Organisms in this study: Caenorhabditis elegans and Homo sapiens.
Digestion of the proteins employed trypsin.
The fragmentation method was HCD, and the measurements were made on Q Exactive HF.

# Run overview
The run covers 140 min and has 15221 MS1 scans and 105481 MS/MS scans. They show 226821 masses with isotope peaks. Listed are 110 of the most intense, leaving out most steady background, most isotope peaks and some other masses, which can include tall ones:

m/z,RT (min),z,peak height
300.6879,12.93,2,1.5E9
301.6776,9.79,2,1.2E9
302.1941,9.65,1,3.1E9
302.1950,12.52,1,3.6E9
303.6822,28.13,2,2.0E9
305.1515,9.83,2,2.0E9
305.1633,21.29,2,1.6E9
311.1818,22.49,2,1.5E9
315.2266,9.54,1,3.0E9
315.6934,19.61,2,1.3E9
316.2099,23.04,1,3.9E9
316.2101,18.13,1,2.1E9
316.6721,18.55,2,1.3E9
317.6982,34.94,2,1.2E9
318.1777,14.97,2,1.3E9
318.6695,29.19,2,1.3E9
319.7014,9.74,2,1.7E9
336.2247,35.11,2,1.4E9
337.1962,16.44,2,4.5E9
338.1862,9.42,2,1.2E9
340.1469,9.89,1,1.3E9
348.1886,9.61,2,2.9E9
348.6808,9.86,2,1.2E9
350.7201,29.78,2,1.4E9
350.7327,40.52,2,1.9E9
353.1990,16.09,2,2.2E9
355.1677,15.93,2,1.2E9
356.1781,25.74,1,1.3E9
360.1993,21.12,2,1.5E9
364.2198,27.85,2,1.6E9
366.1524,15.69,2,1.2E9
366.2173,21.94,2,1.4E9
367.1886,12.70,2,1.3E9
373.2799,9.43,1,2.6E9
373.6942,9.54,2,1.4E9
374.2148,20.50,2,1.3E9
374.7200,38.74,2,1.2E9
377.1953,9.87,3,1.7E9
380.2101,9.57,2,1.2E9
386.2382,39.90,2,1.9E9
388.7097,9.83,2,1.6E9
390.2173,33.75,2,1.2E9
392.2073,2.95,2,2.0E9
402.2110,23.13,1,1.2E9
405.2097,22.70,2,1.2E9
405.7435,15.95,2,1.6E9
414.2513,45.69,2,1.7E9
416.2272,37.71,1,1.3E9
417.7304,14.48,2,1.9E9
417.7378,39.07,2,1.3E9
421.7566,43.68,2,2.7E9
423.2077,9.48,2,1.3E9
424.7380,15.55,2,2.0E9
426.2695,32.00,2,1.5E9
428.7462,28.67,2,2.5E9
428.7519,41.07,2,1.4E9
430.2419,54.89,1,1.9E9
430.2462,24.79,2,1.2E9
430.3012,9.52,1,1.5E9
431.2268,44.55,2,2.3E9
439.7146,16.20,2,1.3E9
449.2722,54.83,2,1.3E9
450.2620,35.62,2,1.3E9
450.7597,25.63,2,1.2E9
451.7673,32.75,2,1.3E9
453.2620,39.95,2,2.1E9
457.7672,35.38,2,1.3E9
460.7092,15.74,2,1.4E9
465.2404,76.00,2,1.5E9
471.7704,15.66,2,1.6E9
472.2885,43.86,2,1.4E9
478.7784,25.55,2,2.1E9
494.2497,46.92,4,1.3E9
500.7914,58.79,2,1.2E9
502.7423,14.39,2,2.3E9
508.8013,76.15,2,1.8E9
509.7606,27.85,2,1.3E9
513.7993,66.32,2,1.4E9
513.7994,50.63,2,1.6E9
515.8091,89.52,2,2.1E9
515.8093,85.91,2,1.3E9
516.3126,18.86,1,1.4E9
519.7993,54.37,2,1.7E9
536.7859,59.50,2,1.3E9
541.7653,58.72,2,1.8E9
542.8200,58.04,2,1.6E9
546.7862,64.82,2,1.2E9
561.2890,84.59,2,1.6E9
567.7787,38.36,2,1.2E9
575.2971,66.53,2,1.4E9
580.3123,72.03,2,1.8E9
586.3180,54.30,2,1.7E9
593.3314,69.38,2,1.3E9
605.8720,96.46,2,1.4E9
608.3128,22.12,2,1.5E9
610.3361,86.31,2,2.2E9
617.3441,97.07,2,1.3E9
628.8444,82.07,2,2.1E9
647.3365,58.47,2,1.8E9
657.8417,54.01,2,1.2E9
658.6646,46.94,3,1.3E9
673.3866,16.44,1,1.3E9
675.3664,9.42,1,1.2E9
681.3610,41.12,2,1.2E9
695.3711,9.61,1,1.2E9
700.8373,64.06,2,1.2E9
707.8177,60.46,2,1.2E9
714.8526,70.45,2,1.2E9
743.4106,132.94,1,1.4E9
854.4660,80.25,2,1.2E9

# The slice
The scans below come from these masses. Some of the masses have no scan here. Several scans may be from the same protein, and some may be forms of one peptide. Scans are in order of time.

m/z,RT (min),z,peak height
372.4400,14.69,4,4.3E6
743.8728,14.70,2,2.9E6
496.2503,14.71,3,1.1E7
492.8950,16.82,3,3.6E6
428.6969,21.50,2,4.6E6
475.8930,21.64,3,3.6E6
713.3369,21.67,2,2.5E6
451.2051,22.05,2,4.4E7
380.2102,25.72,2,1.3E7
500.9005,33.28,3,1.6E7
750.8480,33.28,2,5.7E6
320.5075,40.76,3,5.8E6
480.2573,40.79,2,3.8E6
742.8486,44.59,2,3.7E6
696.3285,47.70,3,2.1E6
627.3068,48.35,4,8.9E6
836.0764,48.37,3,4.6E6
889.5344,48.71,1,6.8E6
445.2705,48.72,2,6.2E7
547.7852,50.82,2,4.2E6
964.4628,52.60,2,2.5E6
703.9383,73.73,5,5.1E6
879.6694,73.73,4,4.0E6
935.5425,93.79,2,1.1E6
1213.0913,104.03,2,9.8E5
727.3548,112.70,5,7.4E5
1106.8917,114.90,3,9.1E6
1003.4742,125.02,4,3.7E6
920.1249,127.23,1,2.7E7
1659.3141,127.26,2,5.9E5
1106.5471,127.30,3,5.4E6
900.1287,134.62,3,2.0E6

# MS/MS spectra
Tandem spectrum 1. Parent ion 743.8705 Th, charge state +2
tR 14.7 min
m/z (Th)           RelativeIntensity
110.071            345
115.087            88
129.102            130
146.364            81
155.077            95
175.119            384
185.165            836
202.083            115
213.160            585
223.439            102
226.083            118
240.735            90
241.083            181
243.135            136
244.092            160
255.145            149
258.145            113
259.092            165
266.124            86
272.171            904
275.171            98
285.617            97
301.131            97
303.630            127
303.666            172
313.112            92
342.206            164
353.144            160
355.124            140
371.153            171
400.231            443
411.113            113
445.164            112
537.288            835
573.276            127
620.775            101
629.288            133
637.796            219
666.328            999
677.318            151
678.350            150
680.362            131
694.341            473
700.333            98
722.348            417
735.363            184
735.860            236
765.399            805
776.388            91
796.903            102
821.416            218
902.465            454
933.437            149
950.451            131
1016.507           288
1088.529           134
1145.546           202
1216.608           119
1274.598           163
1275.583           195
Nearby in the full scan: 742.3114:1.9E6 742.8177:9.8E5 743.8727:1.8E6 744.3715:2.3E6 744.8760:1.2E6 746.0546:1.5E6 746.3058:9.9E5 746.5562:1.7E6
ID: VLEENHVEHQPR (confidence 0.99)
Labelled peaks: imm. H (110.071); y1 (175.119); a2 (185.165); b2 (213.160); int. EN-H2O (226.083); int. EE-H2O (241.083); int. LE (243.135); int. EN (244.092); y2-NH3 (255.145); int. EE (259.092); int. HQ (266.124); y2 (272.171); b3 (342.206); y3 (400.231); y4 (537.288); y9++ (573.276); y10-NH3++ (629.288); y10++ (637.796); y5 (666.328); y11++ (694.341); b6 (722.348); precursor-NH3++ (735.363); precursor-NH3++ M+1 (735.860); y6 (765.399); b7 (821.416); y7 (902.465); b8-NH3 (933.437); b8 (950.451); y8 (1016.507); y9 (1145.546); y10 (1274.598)

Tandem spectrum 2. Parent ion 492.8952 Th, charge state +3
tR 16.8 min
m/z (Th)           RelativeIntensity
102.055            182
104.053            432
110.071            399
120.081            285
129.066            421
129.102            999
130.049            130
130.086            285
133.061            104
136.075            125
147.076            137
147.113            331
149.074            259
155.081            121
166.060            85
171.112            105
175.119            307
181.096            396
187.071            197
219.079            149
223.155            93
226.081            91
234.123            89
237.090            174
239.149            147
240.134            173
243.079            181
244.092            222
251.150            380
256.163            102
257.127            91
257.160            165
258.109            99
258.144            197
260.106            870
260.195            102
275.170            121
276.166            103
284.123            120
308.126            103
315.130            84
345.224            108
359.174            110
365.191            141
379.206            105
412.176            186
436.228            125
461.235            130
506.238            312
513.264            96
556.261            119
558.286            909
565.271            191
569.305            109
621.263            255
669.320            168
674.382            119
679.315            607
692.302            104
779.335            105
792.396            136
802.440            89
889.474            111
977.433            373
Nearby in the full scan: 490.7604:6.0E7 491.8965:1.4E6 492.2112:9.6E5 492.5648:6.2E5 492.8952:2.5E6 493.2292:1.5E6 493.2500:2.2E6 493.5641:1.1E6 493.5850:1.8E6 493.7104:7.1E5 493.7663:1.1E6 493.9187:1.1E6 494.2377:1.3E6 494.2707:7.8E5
ID: none found

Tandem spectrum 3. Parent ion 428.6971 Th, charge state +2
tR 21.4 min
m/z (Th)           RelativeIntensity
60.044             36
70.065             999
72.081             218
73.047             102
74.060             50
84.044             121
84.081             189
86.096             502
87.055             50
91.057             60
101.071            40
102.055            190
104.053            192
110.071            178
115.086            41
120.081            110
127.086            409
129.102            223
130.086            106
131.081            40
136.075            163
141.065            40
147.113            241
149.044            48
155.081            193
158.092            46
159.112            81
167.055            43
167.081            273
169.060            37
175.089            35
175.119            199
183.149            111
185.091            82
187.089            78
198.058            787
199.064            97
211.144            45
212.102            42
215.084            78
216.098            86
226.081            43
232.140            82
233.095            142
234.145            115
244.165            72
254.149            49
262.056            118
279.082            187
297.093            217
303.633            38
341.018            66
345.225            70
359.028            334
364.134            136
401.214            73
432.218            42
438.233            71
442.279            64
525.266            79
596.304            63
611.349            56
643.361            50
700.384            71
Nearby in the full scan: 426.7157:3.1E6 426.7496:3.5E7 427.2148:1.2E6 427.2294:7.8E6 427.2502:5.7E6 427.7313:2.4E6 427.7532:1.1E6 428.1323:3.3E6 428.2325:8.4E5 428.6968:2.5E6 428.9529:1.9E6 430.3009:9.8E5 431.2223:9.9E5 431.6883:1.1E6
ID: EMASGFSK (confidence 0.90)
Labelled peaks: imm. S (60.044); imm. E-H2O (84.044); imm. K-NH3 (84.081); a1 (102.055); imm. M (104.053); imm. F (120.081); y1-H2O (129.102); y1-NH3 (130.086); y1 (147.113); a2 (233.095); y2 (234.145); y4 (438.233); y5 (525.266); y6 (596.304)

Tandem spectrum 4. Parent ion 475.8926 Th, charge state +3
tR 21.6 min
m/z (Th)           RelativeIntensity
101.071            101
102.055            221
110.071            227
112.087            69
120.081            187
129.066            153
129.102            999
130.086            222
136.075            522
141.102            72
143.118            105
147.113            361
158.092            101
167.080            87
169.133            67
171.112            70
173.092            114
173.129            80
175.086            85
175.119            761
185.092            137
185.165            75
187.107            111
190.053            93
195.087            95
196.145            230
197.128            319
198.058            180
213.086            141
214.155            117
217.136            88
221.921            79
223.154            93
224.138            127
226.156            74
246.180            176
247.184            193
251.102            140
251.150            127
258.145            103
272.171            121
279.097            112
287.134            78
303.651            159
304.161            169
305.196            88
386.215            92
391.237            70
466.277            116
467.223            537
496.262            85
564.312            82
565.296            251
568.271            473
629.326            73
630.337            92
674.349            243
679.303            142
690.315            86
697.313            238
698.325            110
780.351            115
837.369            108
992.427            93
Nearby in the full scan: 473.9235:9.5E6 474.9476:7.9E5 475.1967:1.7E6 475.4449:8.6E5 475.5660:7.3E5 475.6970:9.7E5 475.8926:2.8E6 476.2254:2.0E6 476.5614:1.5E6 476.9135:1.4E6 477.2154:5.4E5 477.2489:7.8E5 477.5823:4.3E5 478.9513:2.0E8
ID: QIKPDM(ox)ETYER (confidence 0.99)
Labelled peaks: a1 (101.071); imm. E (102.055); imm. R-NH3 (112.087); imm. Y (136.075); y1-NH3 (158.092); y1 (175.119); a2 (214.155); b2-H2O (224.138); y2-NH3 (287.134); y2 (304.161); y3 (467.223); b5-H2O (564.312); b5-NH3 (565.296); y4 (568.271); y5-H2O (679.303); y5 (697.313); y6-CH4SO (780.351); y8-CH4SO (992.427)

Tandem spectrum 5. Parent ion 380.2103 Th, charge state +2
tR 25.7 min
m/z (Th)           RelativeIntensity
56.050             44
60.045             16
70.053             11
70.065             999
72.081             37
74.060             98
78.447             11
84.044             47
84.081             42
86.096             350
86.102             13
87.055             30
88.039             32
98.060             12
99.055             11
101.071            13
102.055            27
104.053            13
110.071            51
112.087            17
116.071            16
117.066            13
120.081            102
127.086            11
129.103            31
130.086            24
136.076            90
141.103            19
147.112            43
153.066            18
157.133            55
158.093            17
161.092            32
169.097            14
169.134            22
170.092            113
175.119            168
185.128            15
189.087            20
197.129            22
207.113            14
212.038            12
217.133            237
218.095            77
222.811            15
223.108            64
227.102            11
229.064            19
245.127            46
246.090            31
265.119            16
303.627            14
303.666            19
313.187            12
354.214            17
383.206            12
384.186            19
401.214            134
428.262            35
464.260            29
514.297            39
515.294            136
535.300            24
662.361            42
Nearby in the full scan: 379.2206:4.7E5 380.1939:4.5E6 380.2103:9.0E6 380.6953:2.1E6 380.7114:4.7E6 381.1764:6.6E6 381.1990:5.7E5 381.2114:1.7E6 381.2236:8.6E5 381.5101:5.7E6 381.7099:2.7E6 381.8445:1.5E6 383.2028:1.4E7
ID: PFSGPVR (confidence 0.90)
Labelled peaks: imm. S (60.045); imm. P (70.065); imm. V (72.081); imm. R-NH3 (112.087); imm. F (120.081); y1-NH3 (158.093); int. PV-CO (169.134); y1 (175.119); int. PV (197.129); a2 (217.133); b2 (245.127); y3-NH3 (354.214); y4 (428.262); y5 (515.294); y6 (662.361)

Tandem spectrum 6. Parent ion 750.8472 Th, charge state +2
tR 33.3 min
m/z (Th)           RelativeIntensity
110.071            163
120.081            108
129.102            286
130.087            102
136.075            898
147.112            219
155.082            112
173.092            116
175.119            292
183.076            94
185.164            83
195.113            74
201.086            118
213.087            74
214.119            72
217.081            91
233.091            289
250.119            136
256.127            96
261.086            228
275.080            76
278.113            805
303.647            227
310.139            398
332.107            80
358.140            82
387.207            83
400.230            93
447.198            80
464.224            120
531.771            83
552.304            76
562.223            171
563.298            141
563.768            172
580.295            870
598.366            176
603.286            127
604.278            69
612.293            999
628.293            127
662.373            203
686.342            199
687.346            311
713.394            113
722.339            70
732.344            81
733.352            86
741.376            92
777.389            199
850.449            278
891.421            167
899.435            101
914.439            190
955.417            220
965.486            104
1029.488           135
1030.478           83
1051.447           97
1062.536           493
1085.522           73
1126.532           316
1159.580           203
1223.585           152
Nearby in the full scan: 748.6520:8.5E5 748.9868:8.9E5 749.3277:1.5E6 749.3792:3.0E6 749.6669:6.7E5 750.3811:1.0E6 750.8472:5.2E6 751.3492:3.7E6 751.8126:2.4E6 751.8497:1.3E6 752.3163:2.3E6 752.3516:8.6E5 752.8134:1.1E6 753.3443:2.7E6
ID: YNPPDHDVVAM(ox)AR (confidence 0.99)
Labelled peaks: imm. H (110.071); imm. Y (136.075); y1 (175.119); int. PP (195.113); int. PD (213.087); a2 (250.119); b2-NH3 (261.086); b2 (278.113); int. PPD (310.139); b3-NH3 (358.140); y4-CH4SO (400.230); y4-NH3 (447.198); y4 (464.224); y10-CH4SO++ (531.771); int. PPDHD (562.223); y5 (563.298); y10++ (563.768); y11-CH4SO++ (580.295); y6-CH4SO (598.366); y11-H2O++ (603.286); y11++ (612.293); y6 (662.373); y7-CH4SO (713.394); y7 (777.389); y8-CH4SO (850.449); y8 (914.439); y9-CH4SO (965.486); y9 (1029.488); y10-CH4SO (1062.536); y10 (1126.532); y11-CH4SO (1159.580); y11 (1223.585)

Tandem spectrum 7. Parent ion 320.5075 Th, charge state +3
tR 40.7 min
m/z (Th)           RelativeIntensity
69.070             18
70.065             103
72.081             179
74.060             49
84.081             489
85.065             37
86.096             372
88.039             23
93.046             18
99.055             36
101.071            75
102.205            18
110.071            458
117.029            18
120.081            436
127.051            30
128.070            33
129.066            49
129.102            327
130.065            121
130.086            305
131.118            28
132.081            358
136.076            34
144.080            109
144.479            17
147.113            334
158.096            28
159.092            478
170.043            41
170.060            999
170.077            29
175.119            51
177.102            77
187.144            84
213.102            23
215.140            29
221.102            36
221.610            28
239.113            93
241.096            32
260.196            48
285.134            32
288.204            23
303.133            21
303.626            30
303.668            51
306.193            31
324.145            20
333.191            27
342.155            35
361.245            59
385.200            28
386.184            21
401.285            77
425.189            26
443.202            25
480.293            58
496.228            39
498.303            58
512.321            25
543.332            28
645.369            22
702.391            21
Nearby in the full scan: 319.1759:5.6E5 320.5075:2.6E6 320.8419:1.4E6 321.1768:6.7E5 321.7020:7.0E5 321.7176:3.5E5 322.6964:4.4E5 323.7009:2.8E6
ID: WAGFHTIK (confidence 0.99)
Labelled peaks: y1++ (74.060); imm. K-NH3 (84.081); imm. L/I (86.096); imm. H (110.071); imm. F (120.081); y1-H2O (129.102); y1-NH3 (130.086); y1 (147.113); imm. W (159.092); y2 (260.196); int. GFH (342.155); y3 (361.245); int. FHT (386.184); int. GFHT (443.202); y4-H2O (480.293); y4 (498.303); y5 (645.369); y6 (702.391)

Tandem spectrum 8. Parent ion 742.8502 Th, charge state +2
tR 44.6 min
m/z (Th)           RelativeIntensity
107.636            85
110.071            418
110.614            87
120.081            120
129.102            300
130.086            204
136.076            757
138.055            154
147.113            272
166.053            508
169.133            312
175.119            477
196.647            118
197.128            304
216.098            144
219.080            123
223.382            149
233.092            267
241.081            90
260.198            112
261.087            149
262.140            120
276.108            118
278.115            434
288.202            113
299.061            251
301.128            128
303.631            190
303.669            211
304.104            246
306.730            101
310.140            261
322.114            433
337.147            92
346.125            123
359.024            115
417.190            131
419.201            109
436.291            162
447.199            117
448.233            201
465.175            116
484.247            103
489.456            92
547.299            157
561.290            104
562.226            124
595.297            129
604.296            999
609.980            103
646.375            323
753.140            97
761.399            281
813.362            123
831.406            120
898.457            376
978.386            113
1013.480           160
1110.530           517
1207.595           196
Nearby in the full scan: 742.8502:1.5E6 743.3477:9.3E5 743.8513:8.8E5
Relative to scan 6, this peptide measures about 15.99 Da lighter. Shared peaks include scan 6's b2 and y1. Shifted by that mass: that scan's y4 to 448.233, y5 to 547.299, y6 to 646.375, y7 to 761.399, y8 to 898.457.
ID: YNPPDHDVVAMAR (confidence 0.99)
Labelled peaks: imm. H (110.071); imm. Y (136.076); y1 (175.119); b2-NH3 (261.087); b2 (278.115); int. PPD (310.140); int. PPDH (447.199); y4 (448.233); int. PDHD (465.175); y5 (547.299); int. PPDHD (562.226); y11-H2O++ (595.297); y11++ (604.296); y6 (646.375); y7 (761.399); y8 (898.457); y9 (1013.480); y10 (1110.530); y11 (1207.595)

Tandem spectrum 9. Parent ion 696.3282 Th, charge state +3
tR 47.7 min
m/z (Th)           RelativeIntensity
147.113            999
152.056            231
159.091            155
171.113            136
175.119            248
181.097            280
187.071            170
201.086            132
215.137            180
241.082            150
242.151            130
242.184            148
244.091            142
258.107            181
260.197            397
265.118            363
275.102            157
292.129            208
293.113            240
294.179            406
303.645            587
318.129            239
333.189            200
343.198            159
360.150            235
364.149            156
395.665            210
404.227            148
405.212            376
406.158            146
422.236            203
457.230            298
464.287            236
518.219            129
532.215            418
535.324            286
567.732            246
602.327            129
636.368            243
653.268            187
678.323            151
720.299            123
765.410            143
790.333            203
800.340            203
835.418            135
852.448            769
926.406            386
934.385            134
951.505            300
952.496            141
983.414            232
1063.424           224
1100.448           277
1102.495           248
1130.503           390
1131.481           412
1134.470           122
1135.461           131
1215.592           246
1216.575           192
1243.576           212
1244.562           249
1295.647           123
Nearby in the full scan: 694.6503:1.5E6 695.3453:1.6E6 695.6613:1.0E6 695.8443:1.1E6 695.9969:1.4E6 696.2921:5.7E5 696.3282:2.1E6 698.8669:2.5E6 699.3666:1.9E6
ID: RYHM(ox)DASGEAVSETLQFK with an M+2 precursor (confidence 0.99)
Labelled peaks: y1 (147.113); int. GEA (258.107); y2 (294.179); int. SET (318.129); int. TLQ (343.198); b5++ (360.150); b6++ (395.665); y3-H2O (404.227); y3-NH3 (405.212); y3 (422.236); b3 (457.230); b9++ (532.215); y4 (535.324); b10++ (567.732); y5 (636.368); y6 (765.410); b6 (790.333); y7-NH3 (835.418); y7 (852.448); b8 (934.385); y8 (951.505); b9 (1063.424); b10 (1134.470); y12 (1295.647)

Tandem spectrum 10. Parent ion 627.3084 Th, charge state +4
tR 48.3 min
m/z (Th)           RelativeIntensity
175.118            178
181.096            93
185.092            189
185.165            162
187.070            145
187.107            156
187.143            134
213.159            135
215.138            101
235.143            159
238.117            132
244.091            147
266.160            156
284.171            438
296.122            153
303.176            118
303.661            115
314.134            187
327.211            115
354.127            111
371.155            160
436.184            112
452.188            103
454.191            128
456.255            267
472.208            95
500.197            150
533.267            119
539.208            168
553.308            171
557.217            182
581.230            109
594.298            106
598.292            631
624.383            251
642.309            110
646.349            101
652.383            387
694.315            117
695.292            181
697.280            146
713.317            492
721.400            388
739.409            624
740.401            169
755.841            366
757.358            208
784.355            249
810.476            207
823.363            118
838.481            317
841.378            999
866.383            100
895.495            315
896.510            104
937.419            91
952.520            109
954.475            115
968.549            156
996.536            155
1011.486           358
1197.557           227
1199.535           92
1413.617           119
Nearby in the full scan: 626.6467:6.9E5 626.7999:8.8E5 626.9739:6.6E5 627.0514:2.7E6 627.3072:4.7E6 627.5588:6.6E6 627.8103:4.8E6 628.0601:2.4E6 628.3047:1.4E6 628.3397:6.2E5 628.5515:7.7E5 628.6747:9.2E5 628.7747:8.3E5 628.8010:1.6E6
ID: GIREPVSVGTPSEGEGLGADGQEHK (confidence 0.99)
Labelled peaks: y4+++ (181.096); int. PS (185.092); int. EG (187.070); int. VS (187.107); int. GEG (244.091); y2-H2O (266.160); y2 (284.171); int. PSE-H2O (296.122); int. PSE (314.134); b3 (327.211); int. PSEG (371.155); int. GQEH (452.188); b4 (456.255); int. PSEGE (500.197); b5 (553.308); int. PSEGEG (557.217); y5 (598.292); a6 (624.383); b6 (652.383); y6 (713.317); b7-H2O (721.400); b7 (739.409); y15++ (755.841); y7 (784.355); a8 (810.476); y8-H2O (823.363); b8 (838.481); y8 (841.378); b9 (895.495); y9 (954.475); a10 (968.549); b10 (996.536); y10 (1011.486); y12 (1197.557); y14 (1413.617)

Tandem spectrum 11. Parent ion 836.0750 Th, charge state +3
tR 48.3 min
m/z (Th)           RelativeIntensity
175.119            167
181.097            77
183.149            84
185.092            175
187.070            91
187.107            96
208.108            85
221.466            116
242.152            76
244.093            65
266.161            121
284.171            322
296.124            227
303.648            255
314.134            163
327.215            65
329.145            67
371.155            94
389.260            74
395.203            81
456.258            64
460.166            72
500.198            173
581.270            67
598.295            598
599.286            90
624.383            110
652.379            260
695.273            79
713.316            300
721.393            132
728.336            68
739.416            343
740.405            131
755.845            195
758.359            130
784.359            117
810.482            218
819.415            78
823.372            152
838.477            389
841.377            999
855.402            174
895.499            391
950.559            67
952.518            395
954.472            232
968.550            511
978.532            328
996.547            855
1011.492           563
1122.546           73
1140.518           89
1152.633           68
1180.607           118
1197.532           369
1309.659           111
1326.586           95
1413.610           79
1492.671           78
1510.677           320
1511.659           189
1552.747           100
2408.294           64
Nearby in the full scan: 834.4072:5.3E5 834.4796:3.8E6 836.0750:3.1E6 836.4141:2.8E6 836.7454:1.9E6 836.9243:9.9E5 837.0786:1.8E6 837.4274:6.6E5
Same neutral mass as scan 10, at another charge and at about the same time. Recurring here: scan 10's y6, y7, y8, y9, y10, y12, y14 and y15++.
ID: GIREPVSVGTPSEGEGLGADGQEHK (confidence 0.99)
Labelled peaks: int. PS (185.092); int. EG (187.070); int. VS (187.107); int. LGA (242.152); int. GEG (244.093); y2-H2O (266.161); y2 (284.171); int. PSE-H2O (296.124); int. PSE (314.134); b3 (327.215); int. PSEG (371.155); y3-H2O (395.203); b4 (456.258); int. PSEGE (500.198); y5-NH3 (581.270); y5 (598.295); y12++ (599.286); a6 (624.383); b6 (652.379); y6 (713.316); b7-H2O (721.393); b7 (739.416); y15++ (755.845); y7 (784.359); a8 (810.482); y8-H2O (823.372); b8 (838.477); y8 (841.377); b9 (895.499); y9 (954.472); a10 (968.550); b10-H2O (978.532); b10 (996.547); y10 (1011.492); y11 (1140.518); y12 (1197.532); b13 (1309.659); y13 (1326.586); y14 (1413.610); y15-H2O (1492.671); y15 (1510.677); b16 (1552.747)

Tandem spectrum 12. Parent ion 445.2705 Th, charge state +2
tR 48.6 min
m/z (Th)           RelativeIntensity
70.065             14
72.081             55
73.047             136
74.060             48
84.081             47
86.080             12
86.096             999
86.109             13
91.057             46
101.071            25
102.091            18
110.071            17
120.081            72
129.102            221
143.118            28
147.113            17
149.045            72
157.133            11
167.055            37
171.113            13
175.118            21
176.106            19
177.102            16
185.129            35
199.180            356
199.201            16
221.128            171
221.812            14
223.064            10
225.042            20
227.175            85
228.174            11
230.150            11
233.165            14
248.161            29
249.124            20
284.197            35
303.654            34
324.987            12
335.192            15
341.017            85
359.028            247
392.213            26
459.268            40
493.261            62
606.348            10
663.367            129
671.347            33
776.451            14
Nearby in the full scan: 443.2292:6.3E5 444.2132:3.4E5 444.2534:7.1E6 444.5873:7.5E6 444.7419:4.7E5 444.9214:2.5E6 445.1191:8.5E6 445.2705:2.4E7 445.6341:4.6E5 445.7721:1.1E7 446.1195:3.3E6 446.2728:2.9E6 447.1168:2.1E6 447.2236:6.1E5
ID: LLGLTGSTK (confidence 0.99)
Labelled peaks: imm. T (74.060); imm. K-NH3 (84.081); imm. L/I (86.096); y1-H2O (129.102); int. LG-CO (143.118); y1 (147.113); int. LG (171.113); a2 (199.180); b2 (227.175); y2-H2O (230.150); y2 (248.161); b3 (284.197); y3 (335.192); y4 (392.213); y5 (493.261); y6 (606.348); y7 (663.367); y8 (776.451)

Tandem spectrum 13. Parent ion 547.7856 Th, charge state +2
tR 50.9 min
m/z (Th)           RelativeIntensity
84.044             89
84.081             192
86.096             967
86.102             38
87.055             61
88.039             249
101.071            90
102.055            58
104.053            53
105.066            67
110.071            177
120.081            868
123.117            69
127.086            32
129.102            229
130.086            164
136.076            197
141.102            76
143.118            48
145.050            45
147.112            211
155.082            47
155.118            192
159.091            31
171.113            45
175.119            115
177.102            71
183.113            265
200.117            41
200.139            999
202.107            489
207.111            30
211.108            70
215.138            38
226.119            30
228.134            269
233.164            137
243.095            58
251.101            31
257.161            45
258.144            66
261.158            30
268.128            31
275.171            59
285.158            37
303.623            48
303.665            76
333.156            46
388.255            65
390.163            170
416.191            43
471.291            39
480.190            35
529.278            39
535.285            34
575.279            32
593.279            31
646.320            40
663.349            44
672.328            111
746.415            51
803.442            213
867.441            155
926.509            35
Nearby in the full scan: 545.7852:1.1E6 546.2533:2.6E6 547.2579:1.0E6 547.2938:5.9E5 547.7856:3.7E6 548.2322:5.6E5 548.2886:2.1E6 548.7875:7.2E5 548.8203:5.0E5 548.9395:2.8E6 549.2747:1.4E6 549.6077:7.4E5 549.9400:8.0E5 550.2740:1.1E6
ID: NLGFQM(ox)LQK (confidence 0.99)
Labelled peaks: imm. Q-NH3 (84.044); imm. K-NH3 (84.081); imm. L/I (86.096); a1 (87.055); imm. Q (101.071); imm. M (104.053); imm. F (120.081); y1-H2O (129.102); y1-NH3 (130.086); int. LG-CO (143.118); y1 (147.112); int. LG (171.113); a2 (200.139); b2-NH3 (211.108); b2 (228.134); a3 (257.161); y2-NH3 (258.144); b3-NH3 (268.128); y2 (275.171); b3 (285.158); int. GFQ (333.156); y3 (388.255); y4-CH4SO (471.291); int. GFQM(ox) (480.190); y4 (535.285); y5-NH3 (646.320); y5 (663.349); y6-CH4SO (746.415); y7-CH4SO (803.442); y7 (867.441)

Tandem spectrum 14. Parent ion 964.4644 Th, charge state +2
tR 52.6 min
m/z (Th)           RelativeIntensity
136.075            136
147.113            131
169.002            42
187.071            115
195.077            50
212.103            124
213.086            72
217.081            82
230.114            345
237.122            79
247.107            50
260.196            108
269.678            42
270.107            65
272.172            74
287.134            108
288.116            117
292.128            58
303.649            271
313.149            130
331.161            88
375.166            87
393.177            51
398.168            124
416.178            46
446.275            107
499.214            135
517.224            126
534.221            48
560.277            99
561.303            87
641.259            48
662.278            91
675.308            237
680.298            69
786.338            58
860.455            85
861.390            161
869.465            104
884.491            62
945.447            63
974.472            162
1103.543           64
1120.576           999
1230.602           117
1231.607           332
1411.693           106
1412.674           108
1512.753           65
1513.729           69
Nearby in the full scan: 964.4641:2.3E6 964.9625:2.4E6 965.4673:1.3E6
ID: ADTQTYQPYNK(cam)DWIK (confidence 0.75); or another sequence or form (confidence 0.25)
Labelled peaks: imm. Y (136.075); y1 (147.113); b2 (187.071); int. TQ-H2O (212.103); int. DT (217.081); int. TQ (230.114); y2 (260.196); b3-H2O (270.107); b3 (288.116); int. YQ (292.128); int. TQT-H2O (313.149); int. TQT (331.161); int. PYN (375.166); int. QTY (393.177); b4-H2O (398.168); b4 (416.178); y3 (446.275); b5-H2O (499.214); b5 (517.224); y4 (561.303); b6-H2O (662.278); b11-H2O++ (675.308); y6 (860.455); int. PYNK(cam)DW (861.390); y8-NH3 (1103.543); y8 (1120.576); y9-NH3 (1231.607); y10 (1411.693); y11 (1512.753)

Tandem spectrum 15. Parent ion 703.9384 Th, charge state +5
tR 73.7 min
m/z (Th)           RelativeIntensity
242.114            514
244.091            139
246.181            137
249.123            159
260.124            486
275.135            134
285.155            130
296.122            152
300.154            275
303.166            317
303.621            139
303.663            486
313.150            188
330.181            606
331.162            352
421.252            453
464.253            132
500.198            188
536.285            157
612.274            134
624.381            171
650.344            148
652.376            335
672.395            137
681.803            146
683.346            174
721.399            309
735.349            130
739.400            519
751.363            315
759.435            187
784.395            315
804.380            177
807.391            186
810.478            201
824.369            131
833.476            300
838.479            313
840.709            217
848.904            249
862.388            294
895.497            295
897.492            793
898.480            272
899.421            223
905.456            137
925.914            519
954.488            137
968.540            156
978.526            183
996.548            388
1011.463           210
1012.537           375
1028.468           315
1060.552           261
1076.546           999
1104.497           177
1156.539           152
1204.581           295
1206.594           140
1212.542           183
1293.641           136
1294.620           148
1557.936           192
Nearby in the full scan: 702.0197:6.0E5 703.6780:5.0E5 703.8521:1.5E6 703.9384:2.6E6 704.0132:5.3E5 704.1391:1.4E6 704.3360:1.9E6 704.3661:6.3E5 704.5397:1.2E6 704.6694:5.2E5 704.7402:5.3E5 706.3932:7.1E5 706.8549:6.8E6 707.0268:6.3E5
Relative to scan 10, this peptide measures about 1009.45 Da heavier. Shared peaks include scan 10's b6, b7, b8, b9 and b10. Moved by the same mass: that scan's y2 to 1293.641 (y10 here).
ID: GIREPVSVGTPSEGEGLGADGQEHKEDTFDVFR (confidence 0.90)
Labelled peaks: int. GEG (244.091); int. EGL (300.154); y3 (421.252); int. PSEGE (500.198); y4 (536.285); a6 (624.381); b6 (652.376); y5 (683.346); b7-H2O (721.399); b7 (739.400); y6 (784.395); y13++ (804.380); a8 (810.478); b8 (838.479); y23+++ (840.709); b9 (895.497); y7 (899.421); y16++ (925.914); b10-H2O (978.526); b10 (996.548); y8 (1028.468); y10 (1293.641)

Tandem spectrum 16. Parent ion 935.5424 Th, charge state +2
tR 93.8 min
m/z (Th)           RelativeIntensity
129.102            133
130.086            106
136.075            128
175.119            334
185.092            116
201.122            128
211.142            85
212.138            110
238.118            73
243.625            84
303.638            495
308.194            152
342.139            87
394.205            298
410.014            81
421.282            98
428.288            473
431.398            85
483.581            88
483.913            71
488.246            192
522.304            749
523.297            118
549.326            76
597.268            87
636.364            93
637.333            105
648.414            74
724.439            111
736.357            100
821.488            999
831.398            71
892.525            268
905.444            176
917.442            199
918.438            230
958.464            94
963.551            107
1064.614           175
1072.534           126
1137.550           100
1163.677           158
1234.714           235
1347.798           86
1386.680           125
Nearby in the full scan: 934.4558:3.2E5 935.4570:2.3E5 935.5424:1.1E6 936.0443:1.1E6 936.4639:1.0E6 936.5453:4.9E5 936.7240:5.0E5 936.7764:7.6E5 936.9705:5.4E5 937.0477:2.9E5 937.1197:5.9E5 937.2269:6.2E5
ID: SAGPPLLAVTAAPPAQPLAK (confidence 0.90)
Labelled peaks: y1-H2O (129.102); y1-NH3 (130.086); y2-NH3 (201.122); int. PPAQ (394.205); int. PPLL (421.282); y4 (428.288); b6 (523.297); b7 (636.364); y7 (724.439); y8 (821.488); y9 (892.525); y10 (963.551); y11 (1064.614); y12 (1163.677); y13 (1234.714); y14 (1347.798)

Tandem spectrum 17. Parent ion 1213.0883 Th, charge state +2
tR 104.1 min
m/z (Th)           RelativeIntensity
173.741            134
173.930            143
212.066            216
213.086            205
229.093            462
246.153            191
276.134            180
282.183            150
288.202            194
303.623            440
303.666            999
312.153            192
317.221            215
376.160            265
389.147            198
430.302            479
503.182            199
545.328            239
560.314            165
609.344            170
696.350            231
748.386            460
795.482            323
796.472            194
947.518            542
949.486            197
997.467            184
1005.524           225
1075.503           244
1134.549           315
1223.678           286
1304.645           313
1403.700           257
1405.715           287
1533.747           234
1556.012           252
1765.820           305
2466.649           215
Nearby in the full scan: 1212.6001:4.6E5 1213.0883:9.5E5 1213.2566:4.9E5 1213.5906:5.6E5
ID: IYPEEM(ox)IQTGISAIDGMNSIAR (confidence 0.90)
Labelled peaks: y2 (246.153); y5 (560.314); y7 (748.386); y11 (1134.549); y13 (1304.645); y14 (1405.715); y15 (1533.747)

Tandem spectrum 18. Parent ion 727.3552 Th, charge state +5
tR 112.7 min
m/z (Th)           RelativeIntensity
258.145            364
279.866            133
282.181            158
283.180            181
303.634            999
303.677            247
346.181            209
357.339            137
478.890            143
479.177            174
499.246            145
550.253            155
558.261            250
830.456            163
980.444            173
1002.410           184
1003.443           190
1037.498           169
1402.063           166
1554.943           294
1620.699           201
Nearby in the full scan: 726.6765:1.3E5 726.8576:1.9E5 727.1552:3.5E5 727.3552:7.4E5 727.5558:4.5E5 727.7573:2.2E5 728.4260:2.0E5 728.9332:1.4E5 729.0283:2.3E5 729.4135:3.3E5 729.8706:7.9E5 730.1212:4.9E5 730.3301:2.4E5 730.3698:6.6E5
ID: SLGLYAWDDGSPLALLGGHQGGITHLC(cam)FHPDGNR with an M+1 precursor (confidence 0.60); or another sequence or form (confidence 0.40)
Labelled peaks: b3 (258.145); int. PLA (282.181); y3 (346.181); y5 (558.261); y18++ (980.444); y8 (1002.410); b9-H2O (1003.443)

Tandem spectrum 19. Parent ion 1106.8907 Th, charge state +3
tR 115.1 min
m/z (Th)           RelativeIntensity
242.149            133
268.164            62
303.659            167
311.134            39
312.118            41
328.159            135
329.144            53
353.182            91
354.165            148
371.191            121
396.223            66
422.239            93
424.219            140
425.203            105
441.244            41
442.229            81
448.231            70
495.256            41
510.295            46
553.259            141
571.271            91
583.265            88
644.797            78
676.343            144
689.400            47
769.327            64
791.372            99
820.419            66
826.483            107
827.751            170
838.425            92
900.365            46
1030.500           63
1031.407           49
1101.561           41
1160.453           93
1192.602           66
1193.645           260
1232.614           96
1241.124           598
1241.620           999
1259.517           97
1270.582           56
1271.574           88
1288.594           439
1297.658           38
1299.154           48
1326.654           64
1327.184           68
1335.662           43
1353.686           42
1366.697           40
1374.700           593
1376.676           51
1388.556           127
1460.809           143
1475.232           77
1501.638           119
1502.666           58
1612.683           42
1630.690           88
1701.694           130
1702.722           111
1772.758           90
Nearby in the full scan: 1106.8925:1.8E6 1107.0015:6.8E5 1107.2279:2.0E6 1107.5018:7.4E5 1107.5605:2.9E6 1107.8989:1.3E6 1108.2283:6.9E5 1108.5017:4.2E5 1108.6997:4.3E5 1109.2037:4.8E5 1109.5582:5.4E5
ID: QLEAEPGLPPVQPVFITVDPERDDVEAMAR (confidence 0.90)
Labelled peaks: b2 (242.149); int. PGL (268.164); b3-H2O (353.182); b3-NH3 (354.165); b3 (371.191); int. PPVQ (422.239); b4-H2O (424.219); b4-NH3 (425.203); b4 (442.229); y4 (448.231); b5-H2O (553.259); b5 (571.271); y11++ (644.797); y6 (676.343); y7 (791.372); b8-H2O (820.419); b8 (838.425); y18++ (1030.500); y21++ (1192.602); y22-NH3++ (1232.614); y22++ (1241.124); y22++ M+1 (1241.620); y11-H2O (1270.582); y11-NH3 (1271.574); y11 (1288.594); y23++ (1297.658); y25++ (1374.700); y13 (1502.666)
Probably co-isolated: AQQLAAELEVEMMADMYNR/2 at m/z 1107.00, with b3 (328.159); b4 (441.244); y4 (583.265); y6 (769.327); y7 (900.365); y8 (1031.407); y9 (1160.453); y10 (1259.517); y11 (1388.556); y12 (1501.638); y13 (1630.690); y15 (1772.758)

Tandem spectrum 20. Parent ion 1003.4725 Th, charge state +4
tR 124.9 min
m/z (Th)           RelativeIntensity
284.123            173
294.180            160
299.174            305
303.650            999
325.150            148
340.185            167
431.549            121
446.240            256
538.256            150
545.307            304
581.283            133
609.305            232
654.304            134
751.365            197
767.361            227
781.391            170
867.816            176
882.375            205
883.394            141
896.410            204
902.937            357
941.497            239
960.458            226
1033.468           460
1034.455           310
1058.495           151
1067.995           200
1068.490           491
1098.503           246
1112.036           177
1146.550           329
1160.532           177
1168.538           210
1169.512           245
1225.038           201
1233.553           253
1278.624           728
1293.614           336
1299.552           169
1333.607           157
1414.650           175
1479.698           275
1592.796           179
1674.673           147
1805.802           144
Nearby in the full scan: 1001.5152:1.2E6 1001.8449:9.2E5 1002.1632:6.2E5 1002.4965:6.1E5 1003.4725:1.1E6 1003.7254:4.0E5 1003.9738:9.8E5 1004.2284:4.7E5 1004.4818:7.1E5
ID: FVAQVGPEIEQFSIENSTDN(deam)PDLWFLHDQNSSAFK (confidence 0.60); or FVAQVGPEIEQFSIEN(deam)STDNPDLWFLHDQNSSAFK (confidence 0.20); or another sequence or form (confidence 0.20)
Labelled peaks (best match): int. GPE (284.123); y2 (294.180); int. VAQ (299.174); int. PEI (340.185); b4 (446.240); b5 (545.307); y7 (781.391); y8 (896.410); y15++ (902.937); b9 (941.497); y16++ (960.458); y9 (1033.468); y18++ (1068.490); y10 (1146.550); y21-NH3++ (1225.038); y21++ (1233.553); y11 (1293.614); y23++ (1333.607); y12 (1479.698); y13 (1592.796)

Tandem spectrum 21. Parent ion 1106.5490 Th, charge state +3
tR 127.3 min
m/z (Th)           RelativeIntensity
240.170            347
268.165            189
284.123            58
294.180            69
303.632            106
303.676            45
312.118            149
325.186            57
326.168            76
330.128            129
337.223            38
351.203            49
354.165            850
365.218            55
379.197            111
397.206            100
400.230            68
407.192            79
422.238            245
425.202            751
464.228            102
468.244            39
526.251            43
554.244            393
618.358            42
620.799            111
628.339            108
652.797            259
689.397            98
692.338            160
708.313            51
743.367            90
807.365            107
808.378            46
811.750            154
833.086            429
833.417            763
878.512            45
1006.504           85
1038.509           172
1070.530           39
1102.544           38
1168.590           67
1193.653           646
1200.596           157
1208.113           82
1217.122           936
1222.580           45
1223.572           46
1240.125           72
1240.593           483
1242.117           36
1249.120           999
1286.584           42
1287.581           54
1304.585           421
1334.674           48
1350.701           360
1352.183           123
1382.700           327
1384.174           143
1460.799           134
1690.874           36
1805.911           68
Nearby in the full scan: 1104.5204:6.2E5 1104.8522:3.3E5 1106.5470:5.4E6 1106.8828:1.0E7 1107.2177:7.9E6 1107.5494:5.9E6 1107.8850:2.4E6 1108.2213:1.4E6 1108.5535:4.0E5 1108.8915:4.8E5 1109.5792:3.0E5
ID: (pyro)-QLEAEPGLPPVQPVFITVDPERDDVEAM(ox)AR (confidence 0.90)
Labelled peaks: int. PGL (268.165); int. EPG (284.123); int. PPV (294.180); int. EAE-H2O (312.118); int. PVQ (325.186); a3 (326.168); int. EAE (330.128); b3 (354.165); int. PGLP (365.218); a4 (397.206); y4-CH4SO (400.230); b4-H2O (407.192); int. PPVQ (422.238); b4 (425.202); y4 (464.228); a5 (526.251); b5 (554.244); int. PPVQPV (618.358); y11-CH4SO++ (620.799); y6-CH4SO (628.339); y11++ (652.797); y6 (692.338); b7 (708.313); y7-CH4SO (743.367); y7 (807.365); y18-CH4SO++ (1006.504); y18++ (1038.509); y19-CH4SO++ (1070.530); y19++ (1102.544); y21-CH4SO++ (1168.590); y21++ (1200.596); y22-CH4SO++ (1217.122); y22-H2O++ (1240.125); y11-CH4SO (1240.593); y22++ (1249.120); y11-H2O (1286.584); y11-H2O M+1 (1287.581); y11 (1304.585); y25-CH4SO++ (1350.701); y25++ (1382.700)

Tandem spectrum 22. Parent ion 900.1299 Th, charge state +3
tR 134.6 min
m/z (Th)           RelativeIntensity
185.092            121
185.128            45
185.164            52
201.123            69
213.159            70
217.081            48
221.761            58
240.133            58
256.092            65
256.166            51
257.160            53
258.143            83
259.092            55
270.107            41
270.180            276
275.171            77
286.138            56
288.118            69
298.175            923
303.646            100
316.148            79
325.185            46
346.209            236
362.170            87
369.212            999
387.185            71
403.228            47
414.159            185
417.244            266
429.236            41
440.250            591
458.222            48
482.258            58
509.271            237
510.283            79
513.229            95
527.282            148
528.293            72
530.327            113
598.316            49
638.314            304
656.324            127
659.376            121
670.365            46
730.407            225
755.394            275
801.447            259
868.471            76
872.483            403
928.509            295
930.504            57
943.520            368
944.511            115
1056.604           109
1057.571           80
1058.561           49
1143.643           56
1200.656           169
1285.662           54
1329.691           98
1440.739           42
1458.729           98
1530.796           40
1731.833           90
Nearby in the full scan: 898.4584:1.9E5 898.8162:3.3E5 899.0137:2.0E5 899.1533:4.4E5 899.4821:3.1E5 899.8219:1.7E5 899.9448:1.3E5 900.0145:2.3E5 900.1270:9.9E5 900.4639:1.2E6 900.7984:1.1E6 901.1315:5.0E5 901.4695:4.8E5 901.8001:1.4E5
ID: (ac)-AAIAASEVLVDSAEEGSLAAAAELAAQK (confidence 0.99)
Labelled peaks: b2 (185.092); int. AI (185.128); int. VL-CO (185.164); int. SL (201.123); int. VL (213.159); int. SE (217.081); int. AIA (256.166); y2-H2O (257.160); y2-NH3 (258.143); int. EE (259.092); int. ASE-H2O (270.107); a3 (270.180); y2 (275.171); int. ASE (288.118); b3 (298.175); int. SEV (316.148); y3 (346.209); b4 (369.212); int. ASEV (387.185); y4 (417.244); int. SEVL (429.236); b5 (440.250); b6-H2O (509.271); b6 (527.282); y5 (530.327); b7-H2O (638.314); b7 (656.324); y6 (659.376); y7 (730.407); b8 (755.394); y8 (801.447); b9 (868.471); y9 (872.483); y10 (943.520); y11 (1056.604); y12 (1143.643); y13 (1200.656); y14 (1329.691); y15-H2O (1440.739); y15 (1458.729); y18 (1731.833)

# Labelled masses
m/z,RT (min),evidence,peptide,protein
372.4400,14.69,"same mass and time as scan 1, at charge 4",VLEENHVEHQPR,OSBPL3
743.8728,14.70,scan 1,VLEENHVEHQPR,OSBPL3
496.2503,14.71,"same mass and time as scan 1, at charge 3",VLEENHVEHQPR,OSBPL3
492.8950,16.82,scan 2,unlabelled,-
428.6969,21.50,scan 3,EMASGFSK,MBOAT7
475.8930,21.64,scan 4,QIKPDM(ox)ETYER,SYF2
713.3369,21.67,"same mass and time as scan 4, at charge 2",QIKPDM(ox)ETYER,SYF2
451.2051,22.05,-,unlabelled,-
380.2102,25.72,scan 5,PFSGPVR,OSBPL3
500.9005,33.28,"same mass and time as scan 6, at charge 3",YNPPDHDVVAM(ox)AR,BRD2
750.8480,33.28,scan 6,YNPPDHDVVAM(ox)AR,BRD2
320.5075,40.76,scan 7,WAGFHTIK,SUGP2
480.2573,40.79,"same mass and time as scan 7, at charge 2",WAGFHTIK,SUGP2
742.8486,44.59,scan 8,YNPPDHDVVAMAR,BRD2
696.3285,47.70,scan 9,RYHM(ox)DASGEAVSETLQFK with an M+2 precursor,SUGP2
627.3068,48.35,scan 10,GIREPVSVGTPSEGEGLGADGQEHK,SUGP2
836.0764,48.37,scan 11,GIREPVSVGTPSEGEGLGADGQEHK,SUGP2
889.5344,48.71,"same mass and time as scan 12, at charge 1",LLGLTGSTK,SCO2
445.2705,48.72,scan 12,LLGLTGSTK,SCO2
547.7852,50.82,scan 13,NLGFQM(ox)LQK,SUGP2
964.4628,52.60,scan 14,ADTQTYQPYNK(cam)DWIK (uncertain),"ERH, if the peptide is right"
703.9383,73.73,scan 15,GIREPVSVGTPSEGEGLGADGQEHKEDTFDVFR,SUGP2
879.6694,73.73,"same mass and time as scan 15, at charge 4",GIREPVSVGTPSEGEGLGADGQEHKEDTFDVFR,SUGP2
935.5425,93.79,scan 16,SAGPPLLAVTAAPPAQPLAK,BRD2
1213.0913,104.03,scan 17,IYPEEM(ox)IQTGISAIDGMNSIAR,ATP6V1B2
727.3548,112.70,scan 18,SLGLYAWDDGSPLALLGGHQGGITHLC(cam)FHPDGNR with an M+1 precursor (uncertain),"WRAP53, if the peptide is right"
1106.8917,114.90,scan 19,QLEAEPGLPPVQPVFITVDPERDDVEAMAR,SCO2
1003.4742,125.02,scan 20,FVAQVGPEIEQFSIENSTDN(deam)PDLWFLHDQNSSAFK (uncertain),"SUGP2, if the peptide is right"
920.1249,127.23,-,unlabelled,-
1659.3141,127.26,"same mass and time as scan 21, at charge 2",(pyro)-QLEAEPGLPPVQPVFITVDPERDDVEAM(ox)AR,SCO2
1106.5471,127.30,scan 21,(pyro)-QLEAEPGLPPVQPVFITVDPERDDVEAM(ox)AR,SCO2
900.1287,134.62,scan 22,(ac)-AAIAASEVLVDSAEEGSLAAAAELAAQK,SYF2

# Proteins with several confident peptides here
- Scans 1 and 5: 2 peptides of Oxysterol-binding protein-related protein 3 (OSBPL3, Q9H4L5, Homo sapiens). These scans cover residues 294-300 and 842-853 of its 887 residues.
- Scans 4 and 22: 2 peptides of Pre-mRNA-splicing factor SYF2 (SYF2, O95926, Homo sapiens). These scans cover residues 2-29 and 141-151 of its 243 residues.
- Scans 6, 8 and 16: 2 peptides of Bromodomain-containing protein 2 (BRD2, P25440, Homo sapiens). These scans cover residues 256-275 and 428-440 of its 801 residues.
- Scans 7, 9, 10, 11, 13 and 15: 5 peptides of SURP and G-patch domain-containing protein 2 (SUGP2, Q8IX01, Homo sapiens). These scans cover residues 21-38, 335-342, 1013-1021 and 1036-1068 of its 1082 residues. Scan 20 may belong here too.
- Scans 12, 19 and 21: 2 peptides of Protein SCO2 homolog, mitochondrial (SCO2, O43819, Homo sapiens). These scans cover residues 150-179 and 188-196 of its 266 residues.